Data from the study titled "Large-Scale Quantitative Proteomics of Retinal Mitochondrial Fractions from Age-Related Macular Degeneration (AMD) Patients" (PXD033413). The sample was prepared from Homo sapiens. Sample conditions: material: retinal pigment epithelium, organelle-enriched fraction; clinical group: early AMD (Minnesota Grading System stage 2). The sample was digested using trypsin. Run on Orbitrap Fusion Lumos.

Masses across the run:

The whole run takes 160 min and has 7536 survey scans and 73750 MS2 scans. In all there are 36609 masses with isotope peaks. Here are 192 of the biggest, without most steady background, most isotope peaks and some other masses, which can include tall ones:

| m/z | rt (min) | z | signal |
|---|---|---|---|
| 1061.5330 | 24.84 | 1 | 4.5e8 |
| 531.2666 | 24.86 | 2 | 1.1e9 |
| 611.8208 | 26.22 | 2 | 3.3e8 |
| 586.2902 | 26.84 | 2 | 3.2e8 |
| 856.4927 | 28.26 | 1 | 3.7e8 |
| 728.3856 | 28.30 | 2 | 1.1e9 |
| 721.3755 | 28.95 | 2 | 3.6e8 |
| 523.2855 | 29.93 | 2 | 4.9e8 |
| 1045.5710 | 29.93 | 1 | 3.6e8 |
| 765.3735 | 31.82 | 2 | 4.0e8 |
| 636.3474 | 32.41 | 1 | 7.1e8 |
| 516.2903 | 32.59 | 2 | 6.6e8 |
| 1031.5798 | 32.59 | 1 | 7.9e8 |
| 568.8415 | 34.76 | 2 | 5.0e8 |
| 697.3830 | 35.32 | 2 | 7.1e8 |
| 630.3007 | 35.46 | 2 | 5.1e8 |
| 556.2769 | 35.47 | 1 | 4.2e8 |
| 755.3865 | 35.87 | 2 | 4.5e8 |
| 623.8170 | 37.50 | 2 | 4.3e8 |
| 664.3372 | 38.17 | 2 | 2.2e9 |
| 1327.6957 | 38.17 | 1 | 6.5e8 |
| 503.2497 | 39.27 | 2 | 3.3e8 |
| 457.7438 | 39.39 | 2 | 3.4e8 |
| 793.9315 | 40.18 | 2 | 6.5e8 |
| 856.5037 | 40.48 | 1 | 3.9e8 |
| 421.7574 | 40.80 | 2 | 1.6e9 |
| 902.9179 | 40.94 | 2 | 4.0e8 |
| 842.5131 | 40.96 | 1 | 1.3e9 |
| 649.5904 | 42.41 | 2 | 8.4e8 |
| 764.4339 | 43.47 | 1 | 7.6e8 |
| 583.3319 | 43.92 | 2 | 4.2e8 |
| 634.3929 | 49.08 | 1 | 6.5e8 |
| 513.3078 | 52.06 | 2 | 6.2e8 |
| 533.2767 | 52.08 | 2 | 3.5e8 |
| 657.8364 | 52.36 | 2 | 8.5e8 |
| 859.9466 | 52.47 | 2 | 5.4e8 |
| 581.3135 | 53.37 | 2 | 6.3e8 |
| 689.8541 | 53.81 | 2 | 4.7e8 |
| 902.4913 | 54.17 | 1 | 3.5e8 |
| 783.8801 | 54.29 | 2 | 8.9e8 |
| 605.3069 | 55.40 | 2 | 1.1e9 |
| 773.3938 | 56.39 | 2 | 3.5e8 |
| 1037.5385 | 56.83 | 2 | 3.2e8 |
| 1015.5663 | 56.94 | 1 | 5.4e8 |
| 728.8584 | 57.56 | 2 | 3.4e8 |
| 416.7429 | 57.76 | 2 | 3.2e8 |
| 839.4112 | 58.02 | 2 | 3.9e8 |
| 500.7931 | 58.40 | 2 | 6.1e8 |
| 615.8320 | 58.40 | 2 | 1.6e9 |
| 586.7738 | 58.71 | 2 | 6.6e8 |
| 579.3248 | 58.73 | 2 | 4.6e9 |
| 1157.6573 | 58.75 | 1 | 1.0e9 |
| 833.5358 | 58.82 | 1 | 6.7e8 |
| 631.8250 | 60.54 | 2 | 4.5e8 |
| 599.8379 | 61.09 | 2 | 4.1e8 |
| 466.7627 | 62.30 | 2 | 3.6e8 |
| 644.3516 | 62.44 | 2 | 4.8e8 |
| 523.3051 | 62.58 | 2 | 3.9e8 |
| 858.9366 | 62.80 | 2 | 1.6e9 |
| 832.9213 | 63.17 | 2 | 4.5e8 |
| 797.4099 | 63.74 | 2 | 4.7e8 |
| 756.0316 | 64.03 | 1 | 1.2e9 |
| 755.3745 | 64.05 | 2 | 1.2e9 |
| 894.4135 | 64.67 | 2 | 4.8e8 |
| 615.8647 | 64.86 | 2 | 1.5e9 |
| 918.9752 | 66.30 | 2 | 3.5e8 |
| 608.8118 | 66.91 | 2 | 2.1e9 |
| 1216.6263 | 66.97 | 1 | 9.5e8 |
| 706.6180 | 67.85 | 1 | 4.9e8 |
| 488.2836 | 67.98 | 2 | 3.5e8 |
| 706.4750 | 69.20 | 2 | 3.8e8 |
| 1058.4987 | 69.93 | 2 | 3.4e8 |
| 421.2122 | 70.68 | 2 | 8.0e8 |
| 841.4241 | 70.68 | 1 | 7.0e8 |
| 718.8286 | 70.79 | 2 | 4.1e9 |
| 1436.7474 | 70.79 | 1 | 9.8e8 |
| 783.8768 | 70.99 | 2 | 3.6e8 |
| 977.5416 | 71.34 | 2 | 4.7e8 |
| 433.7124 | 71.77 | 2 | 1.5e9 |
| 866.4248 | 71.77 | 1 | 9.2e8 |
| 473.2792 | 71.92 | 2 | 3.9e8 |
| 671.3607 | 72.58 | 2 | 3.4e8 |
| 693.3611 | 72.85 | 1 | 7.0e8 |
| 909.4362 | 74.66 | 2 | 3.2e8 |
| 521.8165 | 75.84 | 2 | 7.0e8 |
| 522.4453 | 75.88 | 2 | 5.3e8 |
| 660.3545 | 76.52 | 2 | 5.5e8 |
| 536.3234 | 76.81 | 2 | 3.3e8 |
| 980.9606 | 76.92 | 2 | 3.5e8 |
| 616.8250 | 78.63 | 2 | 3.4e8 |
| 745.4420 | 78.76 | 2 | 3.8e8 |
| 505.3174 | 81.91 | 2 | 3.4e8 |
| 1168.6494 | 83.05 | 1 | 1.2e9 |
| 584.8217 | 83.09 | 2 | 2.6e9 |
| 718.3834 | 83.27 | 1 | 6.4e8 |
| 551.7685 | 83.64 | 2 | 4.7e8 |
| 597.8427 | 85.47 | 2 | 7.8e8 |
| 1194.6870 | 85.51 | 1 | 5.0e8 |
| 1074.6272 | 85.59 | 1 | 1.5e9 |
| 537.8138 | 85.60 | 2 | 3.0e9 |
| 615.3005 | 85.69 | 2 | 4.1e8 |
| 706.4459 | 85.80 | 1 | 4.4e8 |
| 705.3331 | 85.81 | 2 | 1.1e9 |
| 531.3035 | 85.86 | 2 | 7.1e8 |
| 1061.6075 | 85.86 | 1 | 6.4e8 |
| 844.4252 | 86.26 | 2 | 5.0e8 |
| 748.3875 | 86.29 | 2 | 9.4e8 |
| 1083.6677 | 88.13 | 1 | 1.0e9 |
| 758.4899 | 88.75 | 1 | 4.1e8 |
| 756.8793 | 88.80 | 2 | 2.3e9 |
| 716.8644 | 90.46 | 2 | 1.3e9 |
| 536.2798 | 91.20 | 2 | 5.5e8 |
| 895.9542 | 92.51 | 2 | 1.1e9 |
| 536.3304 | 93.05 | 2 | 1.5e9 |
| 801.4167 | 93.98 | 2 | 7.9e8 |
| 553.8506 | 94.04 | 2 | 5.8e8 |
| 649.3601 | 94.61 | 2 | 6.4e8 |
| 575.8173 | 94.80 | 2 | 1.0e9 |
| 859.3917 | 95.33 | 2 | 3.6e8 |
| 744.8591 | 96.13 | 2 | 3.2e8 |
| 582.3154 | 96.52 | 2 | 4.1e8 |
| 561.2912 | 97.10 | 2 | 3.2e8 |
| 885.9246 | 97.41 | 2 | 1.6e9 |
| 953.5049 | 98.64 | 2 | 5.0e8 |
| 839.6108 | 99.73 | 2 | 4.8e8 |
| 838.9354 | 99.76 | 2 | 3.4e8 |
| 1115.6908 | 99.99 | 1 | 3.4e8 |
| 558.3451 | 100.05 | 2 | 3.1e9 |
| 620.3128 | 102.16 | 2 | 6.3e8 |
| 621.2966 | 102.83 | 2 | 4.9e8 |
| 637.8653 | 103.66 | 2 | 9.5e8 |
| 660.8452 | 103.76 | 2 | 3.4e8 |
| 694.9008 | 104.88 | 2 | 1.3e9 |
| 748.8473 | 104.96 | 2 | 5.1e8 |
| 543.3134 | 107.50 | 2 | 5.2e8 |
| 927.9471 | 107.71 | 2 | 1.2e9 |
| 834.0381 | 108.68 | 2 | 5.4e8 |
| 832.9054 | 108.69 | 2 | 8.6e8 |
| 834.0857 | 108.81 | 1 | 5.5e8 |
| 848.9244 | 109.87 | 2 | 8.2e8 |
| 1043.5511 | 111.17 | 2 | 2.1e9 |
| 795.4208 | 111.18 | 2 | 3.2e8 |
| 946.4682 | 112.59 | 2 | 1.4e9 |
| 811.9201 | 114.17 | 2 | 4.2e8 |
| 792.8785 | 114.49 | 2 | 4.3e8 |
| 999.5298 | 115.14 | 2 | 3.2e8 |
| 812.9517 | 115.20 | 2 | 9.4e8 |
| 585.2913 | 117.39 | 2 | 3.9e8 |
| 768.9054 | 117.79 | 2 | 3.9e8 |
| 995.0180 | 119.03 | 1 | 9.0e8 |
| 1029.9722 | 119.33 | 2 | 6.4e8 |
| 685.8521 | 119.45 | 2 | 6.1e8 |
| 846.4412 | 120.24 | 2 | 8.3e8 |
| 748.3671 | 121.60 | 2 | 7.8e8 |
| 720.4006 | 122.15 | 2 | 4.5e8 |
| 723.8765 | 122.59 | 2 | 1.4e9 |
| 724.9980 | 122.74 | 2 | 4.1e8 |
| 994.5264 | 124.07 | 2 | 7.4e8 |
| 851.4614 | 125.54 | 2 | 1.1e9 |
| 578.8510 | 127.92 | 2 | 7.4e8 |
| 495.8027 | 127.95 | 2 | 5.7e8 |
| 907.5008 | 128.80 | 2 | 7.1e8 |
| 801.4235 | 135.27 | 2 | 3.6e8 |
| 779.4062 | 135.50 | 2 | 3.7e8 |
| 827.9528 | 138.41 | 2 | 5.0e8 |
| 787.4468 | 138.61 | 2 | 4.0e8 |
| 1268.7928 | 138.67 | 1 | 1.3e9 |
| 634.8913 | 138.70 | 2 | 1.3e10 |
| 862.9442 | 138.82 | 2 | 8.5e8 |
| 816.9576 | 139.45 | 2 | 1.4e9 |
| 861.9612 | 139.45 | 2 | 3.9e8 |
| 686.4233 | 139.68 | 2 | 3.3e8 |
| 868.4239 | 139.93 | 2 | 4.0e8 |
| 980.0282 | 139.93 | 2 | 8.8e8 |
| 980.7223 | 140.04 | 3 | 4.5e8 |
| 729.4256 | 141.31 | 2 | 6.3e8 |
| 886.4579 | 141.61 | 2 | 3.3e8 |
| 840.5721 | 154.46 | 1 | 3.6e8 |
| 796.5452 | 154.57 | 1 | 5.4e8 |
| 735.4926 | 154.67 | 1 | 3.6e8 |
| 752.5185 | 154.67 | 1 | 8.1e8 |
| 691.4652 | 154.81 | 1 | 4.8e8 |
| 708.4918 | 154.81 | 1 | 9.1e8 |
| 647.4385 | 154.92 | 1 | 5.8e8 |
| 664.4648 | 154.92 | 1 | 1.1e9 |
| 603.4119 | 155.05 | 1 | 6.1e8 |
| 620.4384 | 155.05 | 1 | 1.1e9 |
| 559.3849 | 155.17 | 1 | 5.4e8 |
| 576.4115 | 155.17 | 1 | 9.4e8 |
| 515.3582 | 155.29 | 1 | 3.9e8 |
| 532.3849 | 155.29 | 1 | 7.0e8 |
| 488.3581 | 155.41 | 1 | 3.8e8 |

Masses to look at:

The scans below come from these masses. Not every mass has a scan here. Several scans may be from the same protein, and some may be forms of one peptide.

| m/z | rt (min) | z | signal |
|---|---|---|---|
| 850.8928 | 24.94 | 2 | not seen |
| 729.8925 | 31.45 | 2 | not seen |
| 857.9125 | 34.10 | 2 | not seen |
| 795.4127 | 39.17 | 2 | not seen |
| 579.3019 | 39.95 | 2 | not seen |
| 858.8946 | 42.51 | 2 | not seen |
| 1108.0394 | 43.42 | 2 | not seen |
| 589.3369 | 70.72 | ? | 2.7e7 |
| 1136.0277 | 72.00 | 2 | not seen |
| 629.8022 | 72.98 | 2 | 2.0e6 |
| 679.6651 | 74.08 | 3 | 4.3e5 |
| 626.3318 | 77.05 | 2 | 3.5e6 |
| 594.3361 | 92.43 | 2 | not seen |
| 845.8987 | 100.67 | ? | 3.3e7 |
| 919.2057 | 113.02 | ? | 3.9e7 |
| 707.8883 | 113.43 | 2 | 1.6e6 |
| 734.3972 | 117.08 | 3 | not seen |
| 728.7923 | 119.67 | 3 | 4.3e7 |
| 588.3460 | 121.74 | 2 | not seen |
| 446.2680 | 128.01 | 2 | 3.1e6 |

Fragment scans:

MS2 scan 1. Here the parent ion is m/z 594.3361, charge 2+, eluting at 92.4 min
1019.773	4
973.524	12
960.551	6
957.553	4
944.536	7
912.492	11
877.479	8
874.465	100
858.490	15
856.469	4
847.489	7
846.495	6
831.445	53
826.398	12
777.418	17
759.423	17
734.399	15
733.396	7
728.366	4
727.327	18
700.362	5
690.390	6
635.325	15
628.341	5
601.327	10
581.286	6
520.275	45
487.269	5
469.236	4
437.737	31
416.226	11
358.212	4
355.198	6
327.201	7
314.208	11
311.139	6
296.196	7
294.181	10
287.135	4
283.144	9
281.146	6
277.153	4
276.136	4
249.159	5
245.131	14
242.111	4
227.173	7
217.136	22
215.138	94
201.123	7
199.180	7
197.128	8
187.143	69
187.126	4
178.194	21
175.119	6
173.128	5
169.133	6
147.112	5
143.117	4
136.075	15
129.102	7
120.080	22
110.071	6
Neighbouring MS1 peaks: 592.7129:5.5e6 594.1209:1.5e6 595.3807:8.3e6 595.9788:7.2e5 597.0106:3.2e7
Rank 1: TLVPSGLPEFK
P(correct): 99%
Alternative assignments: nothing close
Source protein: FERM, ARHGEF and pleckstrin domain-containing protein 2 (FARP2, O94887)
Marked peaks:
1019.773	4 (none)
973.524	12 (y9)
960.551	6 (none)
957.553	4 (none)
944.536	7 (none)
912.492	11 (none)
877.479	8 (none)
874.465	100 (y8)
858.490	15 (none)
856.469	4 (y8-H2O)
847.489	7 (none)
846.495	6 (none)
831.445	53 (none)
826.398	12 (none)
777.418	17 (y7)
759.423	17 (none)
734.399	15 (none)
733.396	7 (none)
728.366	4 (none)
727.327	18 (none)
700.362	5 (none)
690.390	6 (y6)
635.325	15 (none)
628.341	5 (none)
601.327	10 (none)
581.286	6 (none)
520.275	45 (y4)
487.269	5 (y9++)
469.236	4 (none)
437.737	31 (y8++)
416.226	11 (none)
358.212	4 (none)
355.198	6 (PSGL internal)
327.201	7 (none)
314.208	11 (b3)
311.139	6 (none)
296.196	7 (b3-H2O)
294.181	10 (y2)
287.135	4 (none)
283.144	9 (none)
281.146	6 (none)
277.153	4 (y2-NH3)
276.136	4 (none)
249.159	5 (none)
245.131	14 (none)
242.111	4 (PSG internal)
227.173	7 (none)
217.136	22 (none)
215.138	94 (b2)
201.123	7 (none)
199.180	7 (none)
197.128	8 (b2-H2O)
187.143	69 (a2)
187.126	4 (none)
178.194	21 (none)
175.119	6 (none)
173.128	5 (none)
169.133	6 (none)
147.112	5 (y1)
143.117	4 (none)
136.075	15 (none)
129.102	7 (y1-H2O)
120.080	22 (imm(F))
110.071	6 (none)

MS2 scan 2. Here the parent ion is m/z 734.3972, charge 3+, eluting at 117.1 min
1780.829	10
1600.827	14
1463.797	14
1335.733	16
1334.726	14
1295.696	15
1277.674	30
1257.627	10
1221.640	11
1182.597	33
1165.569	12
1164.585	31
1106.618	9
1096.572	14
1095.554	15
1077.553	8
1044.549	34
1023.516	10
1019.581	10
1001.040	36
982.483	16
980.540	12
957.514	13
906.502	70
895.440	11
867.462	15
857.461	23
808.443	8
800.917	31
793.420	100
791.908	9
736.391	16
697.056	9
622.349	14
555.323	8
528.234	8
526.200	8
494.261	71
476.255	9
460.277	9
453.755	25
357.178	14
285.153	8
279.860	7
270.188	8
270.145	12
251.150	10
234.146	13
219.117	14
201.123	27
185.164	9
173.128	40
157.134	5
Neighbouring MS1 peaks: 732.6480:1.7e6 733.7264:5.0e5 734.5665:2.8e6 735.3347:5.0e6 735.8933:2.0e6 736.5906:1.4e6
Rank 1: LSSSIIHEIDSILGNKPYSK
P(correct): 99%
Alternative assignments: nothing close
Source protein: Voltage-gated potassium channel subunit beta-2 (KCNAB2, Q13303)
Marked peaks:
1780.829	10 (none)
1600.827	14 (y14)
1463.797	14 (none)
1335.733	16 (y12 13C)
1334.726	14 (y12)
1295.696	15 (b12)
1277.674	30 (b12-H2O)
1257.627	10 (none)
1221.640	11 (y11)
1182.597	33 (b11)
1165.569	12 (none)
1164.585	31 (b11-H2O)
1106.618	9 (y10)
1096.572	14 (none)
1095.554	15 (b10)
1077.553	8 (b10-H2O)
1044.549	34 (y19++)
1023.516	10 (none)
1019.581	10 (y9)
1001.040	36 (y18++)
982.483	16 (none)
980.540	12 (b9)
957.514	13 (y17++)
906.502	70 (y8)
895.440	11 (none)
867.462	15 (b8)
857.461	23 (y15++)
808.443	8 (none)
800.917	31 (y14++)
793.420	100 (y7)
791.908	9 (y14-H2O++)
736.391	16 (y6)
697.056	9 (none)
622.349	14 (y5)
555.323	8 (none)
528.234	8 (none)
526.200	8 (none)
494.261	71 (y4)
476.255	9 (y4-H2O)
460.277	9 (none)
453.755	25 (y8++)
357.178	14 (b4-H2O)
285.153	8 (LGN internal)
279.860	7 (none)
270.188	8 (none)
270.145	12 (b3-H2O)
251.150	10 (IH internal)
234.146	13 (y2)
219.117	14 (none)
201.123	27 (b2)
185.164	9 (none)
173.128	40 (a2)
157.134	5 (none)

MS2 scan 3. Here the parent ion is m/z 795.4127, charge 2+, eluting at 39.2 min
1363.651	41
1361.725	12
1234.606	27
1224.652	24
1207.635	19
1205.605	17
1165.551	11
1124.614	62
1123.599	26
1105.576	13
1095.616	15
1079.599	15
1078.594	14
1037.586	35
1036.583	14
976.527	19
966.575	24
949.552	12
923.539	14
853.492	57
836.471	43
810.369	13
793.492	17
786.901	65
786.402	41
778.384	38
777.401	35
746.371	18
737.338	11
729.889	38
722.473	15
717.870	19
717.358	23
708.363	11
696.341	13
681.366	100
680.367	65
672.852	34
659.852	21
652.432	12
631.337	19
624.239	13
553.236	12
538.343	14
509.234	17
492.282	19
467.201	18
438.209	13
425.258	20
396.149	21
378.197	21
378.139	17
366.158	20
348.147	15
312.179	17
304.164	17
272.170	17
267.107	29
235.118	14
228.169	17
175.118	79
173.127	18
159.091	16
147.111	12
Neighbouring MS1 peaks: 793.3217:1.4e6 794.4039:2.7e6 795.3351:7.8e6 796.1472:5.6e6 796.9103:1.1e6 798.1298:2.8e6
Rank 1: MPHEELPSLQRPR
P(correct): 99%
Alternative assignments: nothing close
Source protein: Ras GTPase-activating-like protein IQGAP2 (IQGAP2, Q13576)
Marked peaks:
1363.651	41 (none)
1361.725	12 (y11)
1234.606	27 (none)
1224.652	24 (y10)
1207.635	19 (y10-NH3)
1205.605	17 (none)
1165.551	11 (none)
1124.614	62 (none)
1123.599	26 (none)
1105.576	13 (none)
1095.616	15 (y9)
1079.599	15 (y9-NH3 13C)
1078.594	14 (y9-NH3)
1037.586	35 (none)
1036.583	14 (none)
976.527	19 (none)
966.575	24 (y8)
949.552	12 (y8-NH3)
923.539	14 (none)
853.492	57 (y7)
836.471	43 (y7-NH3)
810.369	13 (none)
793.492	17 (none)
786.901	65 (parent-NH3++)
786.402	41 (parent-H2O++)
778.384	38 (none)
777.401	35 (none)
746.371	18 (none)
737.338	11 (none)
729.889	38 (y12++)
722.473	15 (none)
717.870	19 (none)
717.358	23 (none)
708.363	11 (b12++)
696.341	13 (none)
681.366	100 (y11++)
680.367	65 (none)
672.852	34 (y11-NH3++)
659.852	21 (none)
652.432	12 (none)
631.337	19 (none)
624.239	13 (b5)
553.236	12 (none)
538.343	14 (none)
509.234	17 (HEEL internal)
492.282	19 (none)
467.201	18 (none)
438.209	13 (none)
425.258	20 (none)
396.149	21 (HEE internal)
378.197	21 (none)
378.139	17 (HEE-H2O internal)
366.158	20 (b3)
348.147	15 (b3-H2O)
312.179	17 (none)
304.164	17 (none)
272.170	17 (y2)
267.107	29 (HE internal)
235.118	14 (PH internal)
228.169	17 (none)
175.118	79 (y1)
173.127	18 (none)
159.091	16 (none)
147.111	12 (none)

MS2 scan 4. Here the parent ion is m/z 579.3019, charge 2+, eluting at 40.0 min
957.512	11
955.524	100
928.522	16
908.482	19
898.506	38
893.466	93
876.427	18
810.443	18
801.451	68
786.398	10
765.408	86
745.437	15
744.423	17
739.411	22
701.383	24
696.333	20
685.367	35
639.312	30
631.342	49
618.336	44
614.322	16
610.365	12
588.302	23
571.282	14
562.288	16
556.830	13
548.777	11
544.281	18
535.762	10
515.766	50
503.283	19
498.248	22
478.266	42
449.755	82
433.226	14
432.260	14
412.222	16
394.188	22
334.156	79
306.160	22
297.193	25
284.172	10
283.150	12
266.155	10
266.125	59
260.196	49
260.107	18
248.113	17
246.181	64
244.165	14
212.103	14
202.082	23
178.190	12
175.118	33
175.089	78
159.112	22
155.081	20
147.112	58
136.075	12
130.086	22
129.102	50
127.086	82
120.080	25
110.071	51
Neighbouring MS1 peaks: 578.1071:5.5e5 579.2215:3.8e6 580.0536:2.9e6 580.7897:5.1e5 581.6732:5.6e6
Rank 1: AMGPGIQQDIK
P(correct): 99%
Alternative assignments: nothing close
Source protein: Serine/threonine-protein kinase mTOR (MTOR, P42345)
Marked peaks:
957.512	11 (none)
955.524	100 (y9)
928.522	16 (none)
908.482	19 (none)
898.506	38 (y8)
893.466	93 (none)
876.427	18 (none)
810.443	18 (none)
801.451	68 (y7)
786.398	10 (none)
765.408	86 (none)
745.437	15 (none)
744.423	17 (y6)
739.411	22 (none)
701.383	24 (none)
696.333	20 (none)
685.367	35 (none)
639.312	30 (PGIQQD internal)
631.342	49 (y5)
618.336	44 (none)
614.322	16 (y5-NH3)
610.365	12 (none)
588.302	23 (none)
571.282	14 (none)
562.288	16 (none)
556.830	13 (none)
548.777	11 (none)
544.281	18 (none)
535.762	10 (none)
515.766	50 (none)
503.283	19 (y4)
498.248	22 (none)
478.266	42 (y9++)
449.755	82 (y8++)
433.226	14 (none)
432.260	14 (none)
412.222	16 (none)
394.188	22 (none)
334.156	79 (none)
306.160	22 (none)
297.193	25 (none)
284.172	10 (none)
283.150	12 (none)
266.155	10 (none)
266.125	59 (none)
260.196	49 (y2)
260.107	18 (b3)
248.113	17 (none)
246.181	64 (none)
244.165	14 (none)
212.103	14 (GPG internal)
202.082	23 (none)
178.190	12 (none)
175.118	33 (none)
175.089	78 (a2)
159.112	22 (none)
155.081	20 (none)
147.112	58 (y1)
136.075	12 (none)
130.086	22 (y1-NH3)
129.102	50 (y1-H2O)
127.086	82 (none)
120.080	25 (none)
110.071	51 (none)

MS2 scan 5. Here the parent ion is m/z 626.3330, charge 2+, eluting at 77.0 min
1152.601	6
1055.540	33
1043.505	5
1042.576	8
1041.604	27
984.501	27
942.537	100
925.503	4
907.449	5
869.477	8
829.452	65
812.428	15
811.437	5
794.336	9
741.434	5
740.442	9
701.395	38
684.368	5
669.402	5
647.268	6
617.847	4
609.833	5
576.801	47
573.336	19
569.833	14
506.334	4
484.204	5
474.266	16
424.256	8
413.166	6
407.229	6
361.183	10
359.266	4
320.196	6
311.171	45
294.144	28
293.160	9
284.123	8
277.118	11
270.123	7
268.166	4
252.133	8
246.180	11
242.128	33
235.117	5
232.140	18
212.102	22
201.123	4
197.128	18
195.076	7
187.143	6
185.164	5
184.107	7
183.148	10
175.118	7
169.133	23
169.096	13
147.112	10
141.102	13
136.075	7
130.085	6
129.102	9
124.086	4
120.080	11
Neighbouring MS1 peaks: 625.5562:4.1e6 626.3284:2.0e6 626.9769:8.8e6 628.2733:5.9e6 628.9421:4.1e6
Rank 1: VPADEAYFIVK
P(correct): 99%
Alternative assignments: nothing close
Source protein: FERM, ARHGEF and pleckstrin domain-containing protein 2 (FARP2, O94887)
Marked peaks:
1152.601	6 (y10)
1055.540	33 (y9)
1043.505	5 (none)
1042.576	8 (none)
1041.604	27 (none)
984.501	27 (y8)
942.537	100 (none)
925.503	4 (none)
907.449	5 (none)
869.477	8 (y7)
829.452	65 (none)
812.428	15 (none)
811.437	5 (none)
794.336	9 (none)
741.434	5 (none)
740.442	9 (y6)
701.395	38 (none)
684.368	5 (none)
669.402	5 (y5)
647.268	6 (PADEAY internal)
617.847	4 (none)
609.833	5 (none)
576.801	47 (y10++)
573.336	19 (none)
569.833	14 (none)
506.334	4 (y4)
484.204	5 (PADEA internal)
474.266	16 (none)
424.256	8 (none)
413.166	6 (PADE internal)
407.229	6 (none)
361.183	10 (none)
359.266	4 (y3)
320.196	6 (none)
311.171	45 (none)
294.144	28 (none)
293.160	9 (none)
284.123	8 (PAD internal)
277.118	11 (none)
270.123	7 (none)
268.166	4 (b3)
252.133	8 (none)
246.180	11 (y2)
242.128	33 (none)
235.117	5 (none)
232.140	18 (none)
212.102	22 (none)
201.123	4 (none)
197.128	18 (b2)
195.076	7 (none)
187.143	6 (none)
185.164	5 (none)
184.107	7 (none)
183.148	10 (none)
175.118	7 (none)
169.133	23 (a2)
169.096	13 (none)
147.112	10 (y1)
141.102	13 (none)
136.075	7 (imm(Y))
130.085	6 (y1-NH3)
129.102	9 (y1-H2O)
124.086	4 (none)
120.080	11 (imm(F))
Probably mixed in: NPVLQQVLEGR, charge 2, m/z 626.85; its peaks: y1 175.118, b2 212.102, y2 232.140, b3 311.171, y3 361.183, b4 424.256, y4 474.266, y5 573.336, y6 701.395, y7 829.452, y8 942.537, y9 1041.604

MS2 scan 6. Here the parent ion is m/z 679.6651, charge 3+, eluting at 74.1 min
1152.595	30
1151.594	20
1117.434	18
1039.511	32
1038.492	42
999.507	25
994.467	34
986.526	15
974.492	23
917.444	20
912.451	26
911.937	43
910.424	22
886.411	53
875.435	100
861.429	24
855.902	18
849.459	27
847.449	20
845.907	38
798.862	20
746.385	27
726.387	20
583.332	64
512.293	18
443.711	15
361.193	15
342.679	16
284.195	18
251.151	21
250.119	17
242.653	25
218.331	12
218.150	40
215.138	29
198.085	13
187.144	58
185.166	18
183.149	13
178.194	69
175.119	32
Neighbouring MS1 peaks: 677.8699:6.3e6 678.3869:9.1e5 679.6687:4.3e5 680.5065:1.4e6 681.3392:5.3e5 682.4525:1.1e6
Rank 1: RQNIAYEYLC(cam)HLEEAK
P(correct): 99%
Alternative assignments: nothing close
Source protein: Ras GTPase-activating-like protein IQGAP2 (IQGAP2, Q13576)
Marked peaks:
1152.595	30 (none)
1151.594	20 (b9)
1117.434	18 (none)
1039.511	32 (none)
1038.492	42 (b8)
999.507	25 (y8)
994.467	34 (none)
986.526	15 (none)
974.492	23 (none)
917.444	20 (none)
912.451	26 (none)
911.937	43 (none)
910.424	22 (b14++)
886.411	53 (y7)
875.435	100 (b7)
861.429	24 (none)
855.902	18 (none)
849.459	27 (none)
847.449	20 (none)
845.907	38 (b13++)
798.862	20 (none)
746.385	27 (b6)
726.387	20 (y6)
583.332	64 (b5)
512.293	18 (b4)
443.711	15 (y7++)
361.193	15 (none)
342.679	16 (none)
284.195	18 (none)
251.151	21 (HL internal)
250.119	17 (none)
242.653	25 (none)
218.331	12 (none)
218.150	40 (y2)
215.138	29 (none)
198.085	13 (none)
187.144	58 (none)
185.166	18 (none)
183.149	13 (none)
178.194	69 (none)
175.119	32 (none)

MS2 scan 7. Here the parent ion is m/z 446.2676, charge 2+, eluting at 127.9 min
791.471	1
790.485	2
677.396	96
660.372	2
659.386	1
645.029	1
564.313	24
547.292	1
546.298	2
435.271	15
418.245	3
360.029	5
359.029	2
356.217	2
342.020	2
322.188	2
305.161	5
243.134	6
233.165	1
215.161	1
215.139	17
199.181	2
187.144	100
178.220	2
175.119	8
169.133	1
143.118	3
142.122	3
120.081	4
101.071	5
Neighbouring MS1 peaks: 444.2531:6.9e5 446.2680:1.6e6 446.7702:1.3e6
Rank 1: TILELFR
P(correct): 99%
Alternative assignments: nothing close
Source protein: Solute carrier family 2, facilitated glucose transporter member 1 (SLC2A1, P11166)
Marked peaks:
791.471	1 (none)
790.485	2 (y6)
677.396	96 (y5)
660.372	2 (y5-NH3)
659.386	1 (y5-H2O)
645.029	1 (none)
564.313	24 (y4)
547.292	1 (y4-NH3)
546.298	2 (y4-H2O)
435.271	15 (y3)
418.245	3 (y3-NH3)
360.029	5 (none)
359.029	2 (none)
356.217	2 (ILE internal)
342.020	2 (none)
322.188	2 (y2)
305.161	5 (y2-NH3)
243.134	6 (LE internal)
233.165	1 (none)
215.161	1 (none)
215.139	17 (b2)
199.181	2 (none)
187.144	100 (a2)
178.220	2 (none)
175.119	8 (y1)
169.133	1 (none)
143.118	3 (none)
142.122	3 (none)
120.081	4 (imm(F))
101.071	5 (none)

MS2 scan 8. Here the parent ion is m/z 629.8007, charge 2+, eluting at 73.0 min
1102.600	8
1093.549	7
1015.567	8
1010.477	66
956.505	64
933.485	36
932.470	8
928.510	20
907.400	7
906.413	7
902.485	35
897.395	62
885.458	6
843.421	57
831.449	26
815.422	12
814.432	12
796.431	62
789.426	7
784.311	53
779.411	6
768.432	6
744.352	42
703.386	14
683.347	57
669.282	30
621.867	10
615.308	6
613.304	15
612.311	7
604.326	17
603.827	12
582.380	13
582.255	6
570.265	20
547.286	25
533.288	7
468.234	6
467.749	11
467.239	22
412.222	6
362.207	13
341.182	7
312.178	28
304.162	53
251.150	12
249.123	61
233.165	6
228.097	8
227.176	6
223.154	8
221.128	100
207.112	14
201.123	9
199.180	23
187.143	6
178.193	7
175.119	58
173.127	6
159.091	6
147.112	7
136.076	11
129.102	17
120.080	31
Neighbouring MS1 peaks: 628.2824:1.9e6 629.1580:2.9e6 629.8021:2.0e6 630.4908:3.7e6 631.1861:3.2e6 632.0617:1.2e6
Rank 1: TFLLDSDYER
P(correct): 99%
Alternative assignments: nothing close
Source protein: Myotubularin-related protein 5 (SBF1, O95248) (or a close relative)
Marked peaks:
1102.600	8 (none)
1093.549	7 (none)
1015.567	8 (none)
1010.477	66 (y8)
956.505	64 (none)
933.485	36 (none)
932.470	8 (none)
928.510	20 (none)
907.400	7 (none)
906.413	7 (none)
902.485	35 (none)
897.395	62 (y7)
885.458	6 (none)
843.421	57 (none)
831.449	26 (none)
815.422	12 (none)
814.432	12 (none)
796.431	62 (none)
789.426	7 (none)
784.311	53 (y6)
779.411	6 (none)
768.432	6 (none)
744.352	42 (none)
703.386	14 (none)
683.347	57 (none)
669.282	30 (y5)
621.867	10 (none)
615.308	6 (none)
613.304	15 (none)
612.311	7 (none)
604.326	17 (none)
603.827	12 (none)
582.380	13 (none)
582.255	6 (y4)
570.265	20 (none)
547.286	25 (none)
533.288	7 (none)
468.234	6 (none)
467.749	11 (none)
467.239	22 (none)
412.222	6 (none)
362.207	13 (b3)
341.182	7 (none)
312.178	28 (none)
304.162	53 (y2)
251.150	12 (none)
249.123	61 (b2)
233.165	6 (none)
228.097	8 (none)
227.176	6 (LL internal)
223.154	8 (none)
221.128	100 (a2)
207.112	14 (none)
201.123	9 (none)
199.180	23 (LL-CO internal)
187.143	6 (none)
178.193	7 (none)
175.119	58 (y1)
173.127	6 (none)
159.091	6 (none)
147.112	7 (none)
136.076	11 (imm(Y))
129.102	17 (none)
120.080	31 (imm(F))

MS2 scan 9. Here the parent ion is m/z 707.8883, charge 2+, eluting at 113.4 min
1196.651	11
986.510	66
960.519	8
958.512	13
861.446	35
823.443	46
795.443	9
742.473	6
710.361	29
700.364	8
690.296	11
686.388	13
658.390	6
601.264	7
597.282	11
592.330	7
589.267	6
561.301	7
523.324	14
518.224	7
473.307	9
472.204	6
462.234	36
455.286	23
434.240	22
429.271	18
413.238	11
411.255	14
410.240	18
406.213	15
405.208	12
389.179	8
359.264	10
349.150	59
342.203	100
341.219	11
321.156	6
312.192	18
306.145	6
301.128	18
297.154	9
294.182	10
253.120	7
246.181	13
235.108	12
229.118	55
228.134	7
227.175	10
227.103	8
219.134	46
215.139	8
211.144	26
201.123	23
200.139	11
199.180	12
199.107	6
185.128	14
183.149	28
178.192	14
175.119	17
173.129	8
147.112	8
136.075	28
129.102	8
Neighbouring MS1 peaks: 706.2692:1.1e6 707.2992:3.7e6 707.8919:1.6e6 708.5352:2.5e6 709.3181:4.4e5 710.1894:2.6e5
Rank 1: YHPQALIYPLTV
P(correct): 99%
Alternative assignments: nothing close
Source protein: Serine/threonine-protein kinase mTOR (MTOR, P42345)
Marked peaks:
1196.651	11 (b10)
986.510	66 (b8)
960.519	8 (none)
958.512	13 (a8)
861.446	35 (none)
823.443	46 (b7)
795.443	9 (none)
742.473	6 (none)
710.361	29 (b6)
700.364	8 (none)
690.296	11 (none)
686.388	13 (PQALIY internal)
658.390	6 (none)
601.264	7 (none)
597.282	11 (b5)
592.330	7 (y5)
589.267	6 (none)
561.301	7 (none)
523.324	14 (PQALI internal)
518.224	7 (none)
473.307	9 (none)
472.204	6 (none)
462.234	36 (none)
455.286	23 (none)
434.240	22 (none)
429.271	18 (y4)
413.238	11 (none)
411.255	14 (y4-H2O)
410.240	18 (PQAL internal)
406.213	15 (none)
405.208	12 (none)
389.179	8 (none)
359.264	10 (none)
349.150	59 (none)
342.203	100 (none)
341.219	11 (none)
321.156	6 (none)
312.192	18 (PLT internal)
306.145	6 (none)
301.128	18 (b2)
297.154	9 (PQA internal)
294.182	10 (PLT-H2O internal)
253.120	7 (none)
246.181	13 (none)
235.108	12 (none)
229.118	55 (none)
228.134	7 (none)
227.175	10 (none)
227.103	8 (none)
219.134	46 (y2)
215.139	8 (none)
211.144	26 (none)
201.123	23 (y2-H2O)
200.139	11 (none)
199.180	12 (none)
199.107	6 (none)
185.128	14 (none)
183.149	28 (none)
178.192	14 (none)
175.119	17 (none)
173.129	8 (none)
147.112	8 (none)
136.075	28 (imm(Y))
129.102	8 (none)

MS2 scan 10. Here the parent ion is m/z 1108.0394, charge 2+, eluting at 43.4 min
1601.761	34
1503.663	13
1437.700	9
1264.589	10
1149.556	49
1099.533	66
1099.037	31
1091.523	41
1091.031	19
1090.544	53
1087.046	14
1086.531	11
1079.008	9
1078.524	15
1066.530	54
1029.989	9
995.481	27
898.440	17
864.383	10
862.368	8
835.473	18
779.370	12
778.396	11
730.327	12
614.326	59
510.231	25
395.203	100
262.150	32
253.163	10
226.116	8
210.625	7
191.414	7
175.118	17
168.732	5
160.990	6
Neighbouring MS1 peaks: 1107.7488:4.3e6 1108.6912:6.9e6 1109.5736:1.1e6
Rank 1: LRGTADVTHDLQEMKEESR
P(correct): 90%
Alternative assignments: nothing close
Source protein: Solute carrier family 2, facilitated glucose transporter member 1 (SLC2A1, P11166)
Marked peaks:
1601.761	34 (y13)
1503.663	13 (none)
1437.700	9 (none)
1264.589	10 (y10)
1149.556	49 (y9)
1099.533	66 (parent-NH3++)
1099.037	31 (parent-H2O++)
1091.523	41 (none)
1091.031	19 (none)
1090.544	53 (none)
1087.046	14 (none)
1086.531	11 (none)
1079.008	9 (none)
1078.524	15 (none)
1066.530	54 (b10)
1029.989	9 (none)
995.481	27 (none)
898.440	17 (none)
864.383	10 (none)
862.368	8 (none)
835.473	18 (none)
779.370	12 (y6)
778.396	11 (none)
730.327	12 (none)
614.326	59 (b6)
510.231	25 (none)
395.203	100 (none)
262.150	32 (y2)
253.163	10 (b2-NH3)
226.116	8 (none)
210.625	7 (none)
191.414	7 (none)
175.118	17 (y1)
168.732	5 (none)
160.990	6 (none)

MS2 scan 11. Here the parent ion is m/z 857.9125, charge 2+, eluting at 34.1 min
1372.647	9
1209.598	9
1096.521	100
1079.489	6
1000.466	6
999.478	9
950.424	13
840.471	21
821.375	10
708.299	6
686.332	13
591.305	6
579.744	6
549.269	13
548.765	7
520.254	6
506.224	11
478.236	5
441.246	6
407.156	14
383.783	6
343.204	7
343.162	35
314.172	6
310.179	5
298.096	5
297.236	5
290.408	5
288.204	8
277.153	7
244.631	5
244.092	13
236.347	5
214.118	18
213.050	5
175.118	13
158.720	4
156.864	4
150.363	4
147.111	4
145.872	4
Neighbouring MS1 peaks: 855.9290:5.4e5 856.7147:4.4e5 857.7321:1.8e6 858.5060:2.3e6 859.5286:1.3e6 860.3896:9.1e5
Rank 1: VNEYLPGQQHC(cam)LEK
P(correct): 99%
Alternative assignments: nothing close
Source protein: FERM, ARHGEF and pleckstrin domain-containing protein 2 (FARP2, O94887)
Marked peaks:
1372.647	9 (y11)
1209.598	9 (y10)
1096.521	100 (y9)
1079.489	6 (y9-NH3)
1000.466	6 (none)
999.478	9 (y8)
950.424	13 (none)
840.471	21 (none)
821.375	10 (none)
708.299	6 (none)
686.332	13 (y5)
591.305	6 (none)
579.744	6 (none)
549.269	13 (y4)
548.765	7 (y9++)
520.254	6 (none)
506.224	11 (b4)
478.236	5 (none)
441.246	6 (none)
407.156	14 (NEY internal)
383.783	6 (none)
343.204	7 (none)
343.162	35 (b3)
314.172	6 (none)
310.179	5 (none)
298.096	5 (HC(cam) internal)
297.236	5 (none)
290.408	5 (none)
288.204	8 (none)
277.153	7 (YL internal)
244.631	5 (none)
244.092	13 (NE internal)
236.347	5 (none)
214.118	18 (b2)
213.050	5 (none)
175.118	13 (none)
158.720	4 (none)
156.864	4 (none)
150.363	4 (none)
147.111	4 (y1)
145.872	4 (none)

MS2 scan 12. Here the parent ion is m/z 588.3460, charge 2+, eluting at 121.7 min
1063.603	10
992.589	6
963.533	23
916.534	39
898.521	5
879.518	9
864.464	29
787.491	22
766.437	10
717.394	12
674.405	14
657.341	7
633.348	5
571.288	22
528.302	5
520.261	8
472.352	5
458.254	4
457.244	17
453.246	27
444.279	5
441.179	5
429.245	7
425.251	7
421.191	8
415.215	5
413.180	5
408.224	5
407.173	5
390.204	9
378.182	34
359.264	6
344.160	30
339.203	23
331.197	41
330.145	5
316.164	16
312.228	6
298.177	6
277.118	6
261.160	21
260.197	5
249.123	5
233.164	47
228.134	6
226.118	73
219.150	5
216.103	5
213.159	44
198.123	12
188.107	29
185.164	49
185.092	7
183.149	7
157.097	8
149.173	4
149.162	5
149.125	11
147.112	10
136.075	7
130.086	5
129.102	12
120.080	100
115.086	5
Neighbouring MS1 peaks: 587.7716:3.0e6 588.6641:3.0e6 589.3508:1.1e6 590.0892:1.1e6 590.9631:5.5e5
Rank 1: VLVFC(cam)LLPSK
P(correct): 99%
Alternative assignments: nothing close
Source protein: Sorting nexin-25 (SNX25, Q9H3E2)
Marked peaks:
1063.603	10 (none)
992.589	6 (none)
963.533	23 (y8)
916.534	39 (none)
898.521	5 (none)
879.518	9 (none)
864.464	29 (y7)
787.491	22 (none)
766.437	10 (none)
717.394	12 (y6)
674.405	14 (none)
657.341	7 (none)
633.348	5 (none)
571.288	22 (none)
528.302	5 (none)
520.261	8 (LVFC(cam) internal)
472.352	5 (none)
458.254	4 (none)
457.244	17 (none)
453.246	27 (none)
444.279	5 (y4)
441.179	5 (none)
429.245	7 (none)
425.251	7 (none)
421.191	8 (FC(cam)L internal)
415.215	5 (none)
413.180	5 (none)
408.224	5 (none)
407.173	5 (VFC(cam) internal)
390.204	9 (none)
378.182	34 (none)
359.264	6 (none)
344.160	30 (none)
339.203	23 (none)
331.197	41 (y3)
330.145	5 (none)
316.164	16 (none)
312.228	6 (b3)
298.177	6 (LPS internal)
277.118	6 (none)
261.160	21 (none)
260.197	5 (none)
249.123	5 (none)
233.164	47 (none)
228.134	6 (none)
226.118	73 (none)
219.150	5 (none)
216.103	5 (none)
213.159	44 (b2)
198.123	12 (none)
188.107	29 (none)
185.164	49 (a2)
185.092	7 (none)
183.149	7 (none)
157.097	8 (none)
149.173	4 (none)
149.162	5 (none)
149.125	11 (none)
147.112	10 (y1)
136.075	7 (none)
130.086	5 (y1-NH3)
129.102	12 (y1-H2O)
120.080	100 (imm(F))
115.086	5 (none)
Probably mixed in: LFEISDIVIK, charge 2, m/z 588.85; its peaks: y2 260.197, b2 261.160, y3 359.264, b3 390.204, y4 472.352, y6 674.405, y7 787.491, y8 916.534, y9 1063.603

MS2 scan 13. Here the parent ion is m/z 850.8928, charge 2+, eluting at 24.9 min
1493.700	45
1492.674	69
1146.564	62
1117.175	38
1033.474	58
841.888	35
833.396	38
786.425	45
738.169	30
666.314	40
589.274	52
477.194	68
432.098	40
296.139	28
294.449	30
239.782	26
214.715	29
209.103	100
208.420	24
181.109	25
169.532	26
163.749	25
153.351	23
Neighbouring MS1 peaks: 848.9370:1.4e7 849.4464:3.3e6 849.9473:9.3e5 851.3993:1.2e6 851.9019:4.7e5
Rank 1: HASQMISNKDEMGPR
P(correct): 90%
Alternative assignments: nothing close
Source protein: Sorting nexin-25 (SNX25, Q9H3E2)
Marked peaks:
1493.700	45 (none)
1492.674	69 (y13)
1146.564	62 (y10)
1117.175	38 (none)
1033.474	58 (y9)
841.888	35 (parent-H2O++)
833.396	38 (none)
786.425	45 (none)
738.169	30 (none)
666.314	40 (none)
589.274	52 (y5)
477.194	68 (none)
432.098	40 (none)
296.139	28 (b3)
294.449	30 (none)
239.782	26 (none)
214.715	29 (none)
209.103	100 (b2)
208.420	24 (none)
181.109	25 (a2)
169.532	26 (none)
163.749	25 (none)
153.351	23 (none)

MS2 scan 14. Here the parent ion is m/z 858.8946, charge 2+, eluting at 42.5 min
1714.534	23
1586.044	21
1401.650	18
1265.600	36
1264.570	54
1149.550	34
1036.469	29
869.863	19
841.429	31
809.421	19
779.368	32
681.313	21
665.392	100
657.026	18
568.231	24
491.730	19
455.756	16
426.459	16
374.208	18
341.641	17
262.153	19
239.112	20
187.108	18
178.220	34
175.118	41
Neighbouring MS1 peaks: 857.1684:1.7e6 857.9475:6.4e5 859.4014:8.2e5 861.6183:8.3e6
Compared with scan 10, this peptide measures about 498.29 Da lighter. Recurring here: scan 10's y1, y2, y6, y9 and y10. Shifted by that mass: that scan's b10 to 568.231 (b5 here).
Rank 1: DVTHDLQEMKEESR
P(correct): 99%
Alternative assignments: nothing close
Source protein: Solute carrier family 2, facilitated glucose transporter member 1 (SLC2A1, P11166)
Marked peaks:
1714.534	23 (none)
1586.044	21 (none)
1401.650	18 (y11)
1265.600	36 (none)
1264.570	54 (y10)
1149.550	34 (y9)
1036.469	29 (y8)
869.863	19 (none)
841.429	31 (none)
809.421	19 (none)
779.368	32 (y6)
681.313	21 (b6)
665.392	100 (none)
657.026	18 (none)
568.231	24 (b5)
491.730	19 (none)
455.756	16 (none)
426.459	16 (none)
374.208	18 (none)
341.641	17 (none)
262.153	19 (y2)
239.112	20 (TH internal)
187.108	18 (a2)
178.220	34 (none)
175.118	41 (y1)

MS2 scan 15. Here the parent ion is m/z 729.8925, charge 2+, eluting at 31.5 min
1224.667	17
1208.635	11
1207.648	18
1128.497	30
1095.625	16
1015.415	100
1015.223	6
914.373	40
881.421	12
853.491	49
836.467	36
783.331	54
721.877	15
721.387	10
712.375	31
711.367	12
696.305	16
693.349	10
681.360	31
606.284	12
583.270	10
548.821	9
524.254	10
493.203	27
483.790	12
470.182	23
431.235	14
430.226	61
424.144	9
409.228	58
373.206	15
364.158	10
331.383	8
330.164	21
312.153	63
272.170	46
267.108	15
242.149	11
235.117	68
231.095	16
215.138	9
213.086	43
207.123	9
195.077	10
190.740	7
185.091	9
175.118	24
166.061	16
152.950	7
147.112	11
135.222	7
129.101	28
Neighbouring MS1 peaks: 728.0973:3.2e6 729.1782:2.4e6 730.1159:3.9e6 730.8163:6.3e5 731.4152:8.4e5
Against scan 3, this peptide measures about 131.04 Da lighter. Shared peaks include scan 3's y1, y2, y7, y9, y10 and y11++. Moved by the same mass: scan 3's b3 to 235.117 (b2 here), b5 to 493.203 (b4 here).
Rank 1: PHEELPSLQRPR
P(correct): 99%
Alternative assignments: nothing close
Source protein: Ras GTPase-activating-like protein IQGAP2 (IQGAP2, Q13576)
Marked peaks:
1224.667	17 (y10)
1208.635	11 (none)
1207.648	18 (y10-NH3)
1128.497	30 (none)
1095.625	16 (y9)
1015.415	100 (none)
1015.223	6 (none)
914.373	40 (none)
881.421	12 (none)
853.491	49 (y7)
836.467	36 (y7-NH3)
783.331	54 (none)
721.877	15 (none)
721.387	10 (parent-NH3++)
712.375	31 (none)
711.367	12 (none)
696.305	16 (none)
693.349	10 (none)
681.360	31 (y11++)
606.284	12 (b5)
583.270	10 (none)
548.821	9 (none)
524.254	10 (none)
493.203	27 (b4)
483.790	12 (y8++)
470.182	23 (none)
431.235	14 (none)
430.226	61 (none)
424.144	9 (none)
409.228	58 (none)
373.206	15 (none)
364.158	10 (b3)
331.383	8 (none)
330.164	21 (none)
312.153	63 (none)
272.170	46 (y2)
267.108	15 (none)
242.149	11 (none)
235.117	68 (b2)
231.095	16 (none)
215.138	9 (none)
213.086	43 (none)
207.123	9 (a2)
195.077	10 (none)
190.740	7 (none)
185.091	9 (none)
175.118	24 (y1)
166.061	16 (none)
152.950	7 (none)
147.112	11 (none)
135.222	7 (none)
129.101	28 (none)
Probably mixed in: ETVITMSGDDHPR, charge 2, m/z 729.34; its peaks: b2 231.095, b3 330.164, y3 409.228, y4 524.254, y6 696.305, y7 783.331, y8 914.373, y9 1015.415, y10 1128.497

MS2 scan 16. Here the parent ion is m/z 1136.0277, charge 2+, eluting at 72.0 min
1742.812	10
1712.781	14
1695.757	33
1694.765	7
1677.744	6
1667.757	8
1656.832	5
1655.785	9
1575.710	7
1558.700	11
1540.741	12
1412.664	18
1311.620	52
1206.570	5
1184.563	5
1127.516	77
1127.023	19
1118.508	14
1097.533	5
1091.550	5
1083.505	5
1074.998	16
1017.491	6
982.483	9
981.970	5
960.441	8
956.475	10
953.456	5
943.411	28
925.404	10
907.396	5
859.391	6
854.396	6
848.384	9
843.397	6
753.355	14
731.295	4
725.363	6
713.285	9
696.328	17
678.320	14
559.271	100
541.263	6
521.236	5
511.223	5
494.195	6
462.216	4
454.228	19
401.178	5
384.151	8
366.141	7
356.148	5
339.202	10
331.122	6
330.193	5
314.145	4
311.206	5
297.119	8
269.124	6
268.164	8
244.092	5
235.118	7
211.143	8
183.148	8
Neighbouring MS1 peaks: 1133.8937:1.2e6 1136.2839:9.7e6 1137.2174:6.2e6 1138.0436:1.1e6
Rank 1: QGGASQSDKTPEELFHPLGADS
P(correct): 99%
Alternative assignments: nothing close
Source protein: Solute carrier family 2, facilitated glucose transporter member 1 (SLC2A1, P11166)
Marked peaks:
1742.812	10 (y16)
1712.781	14 (b16)
1695.757	33 (b16-NH3)
1694.765	7 (b16-H2O)
1677.744	6 (none)
1667.757	8 (none)
1656.832	5 (none)
1655.785	9 (y15)
1575.710	7 (b15)
1558.700	11 (b15-NH3)
1540.741	12 (y14)
1412.664	18 (y13)
1311.620	52 (y12)
1206.570	5 (none)
1184.563	5 (none)
1127.516	77 (parent-NH3++)
1127.023	19 (parent-H2O++)
1118.508	14 (none)
1097.533	5 (none)
1091.550	5 (none)
1083.505	5 (b21++)
1074.998	16 (b21-NH3++)
1017.491	6 (b20-NH3++)
982.483	9 (none)
981.970	5 (b19-NH3++)
960.441	8 (b10)
956.475	10 (y9)
953.456	5 (b18-NH3++)
943.411	28 (b10-NH3)
925.404	10 (none)
907.396	5 (none)
859.391	6 (b9)
854.396	6 (none)
848.384	9 (b16-NH3++)
843.397	6 (y8)
753.355	14 (PEELFH internal)
731.295	4 (b8)
725.363	6 (none)
713.285	9 (b8-H2O)
696.328	17 (y7)
678.320	14 (y7-H2O)
559.271	100 (y6)
541.263	6 (y6-H2O)
521.236	5 (none)
511.223	5 (b6-H2O)
494.195	6 (none)
462.216	4 (y5)
454.228	19 (PLGAD internal)
401.178	5 (b5)
384.151	8 (b5-NH3)
366.141	7 (none)
356.148	5 (none)
339.202	10 (PLGA internal)
331.122	6 (y4-H2O)
330.193	5 (none)
314.145	4 (b4)
311.206	5 (none)
297.119	8 (b4-NH3)
269.124	6 (none)
268.164	8 (PLG internal)
244.092	5 (GAD internal)
235.118	7 (HP internal)
211.143	8 (PL internal)
183.148	8 (PL-CO internal)

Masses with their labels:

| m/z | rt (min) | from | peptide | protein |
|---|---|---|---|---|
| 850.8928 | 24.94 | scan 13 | HASQMISNKDEMGPR | SNX25 |
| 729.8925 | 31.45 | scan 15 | PHEELPSLQRPR | IQGAP2 |
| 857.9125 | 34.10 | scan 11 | VNEYLPGQQHC(cam)LEK | FARP2 |
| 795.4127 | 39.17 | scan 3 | MPHEELPSLQRPR | IQGAP2 |
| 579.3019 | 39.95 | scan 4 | AMGPGIQQDIK | MTOR |
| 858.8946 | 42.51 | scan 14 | DVTHDLQEMKEESR | SLC2A1 |
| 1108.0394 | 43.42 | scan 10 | LRGTADVTHDLQEMKEESR | SLC2A1 |
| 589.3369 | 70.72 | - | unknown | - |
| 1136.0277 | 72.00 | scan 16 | QGGASQSDKTPEELFHPLGADS | SLC2A1 |
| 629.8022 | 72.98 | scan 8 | TFLLDSDYER | SBF1 (or a close relative) |
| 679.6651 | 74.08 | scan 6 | RQNIAYEYLC(cam)HLEEAK | IQGAP2 |
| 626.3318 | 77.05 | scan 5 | VPADEAYFIVK | FARP2 |
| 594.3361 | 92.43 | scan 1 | TLVPSGLPEFK | FARP2 |
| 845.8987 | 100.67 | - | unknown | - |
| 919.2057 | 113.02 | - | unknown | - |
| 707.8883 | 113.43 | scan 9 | YHPQALIYPLTV | MTOR |
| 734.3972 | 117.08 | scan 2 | LSSSIIHEIDSILGNKPYSK | KCNAB2 |
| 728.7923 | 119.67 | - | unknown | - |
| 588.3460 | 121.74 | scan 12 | VLVFC(cam)LLPSK | SNX25 |
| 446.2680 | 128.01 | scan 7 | TILELFR | SLC2A1 |

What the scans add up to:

- Scans 1, 5 and 11: 3 peptides of FERM, ARHGEF and pleckstrin domain-containing protein 2 (FARP2, O94887). These scans cover residues 186-199, 413-423 and 531-541 of its 1054 residues.
- Scans 3, 6 and 15: 3 peptides of Ras GTPase-activating-like protein IQGAP2 (IQGAP2, Q13576). These scans cover residues 1-13 and 33-48 of its 1575 residues.
- Scans 4 and 9: 2 peptides of Serine/threonine-protein kinase mTOR (MTOR, P42345). These scans cover residues 492-502 and 1967-1978 of its 2549 residues.
- Scans 7, 10, 14 and 16: 4 peptides of Solute carrier family 2, facilitated glucose transporter member 1 (SLC2A1, P11166). These scans cover residues 231-249, 258-264 and 469-490 of its 492 residues.
- Scans 12 and 13: 2 peptides of Sorting nexin-25 (SNX25, Q9H3E2). These scans cover residues 110-119 and 408-422 of its 840 residues.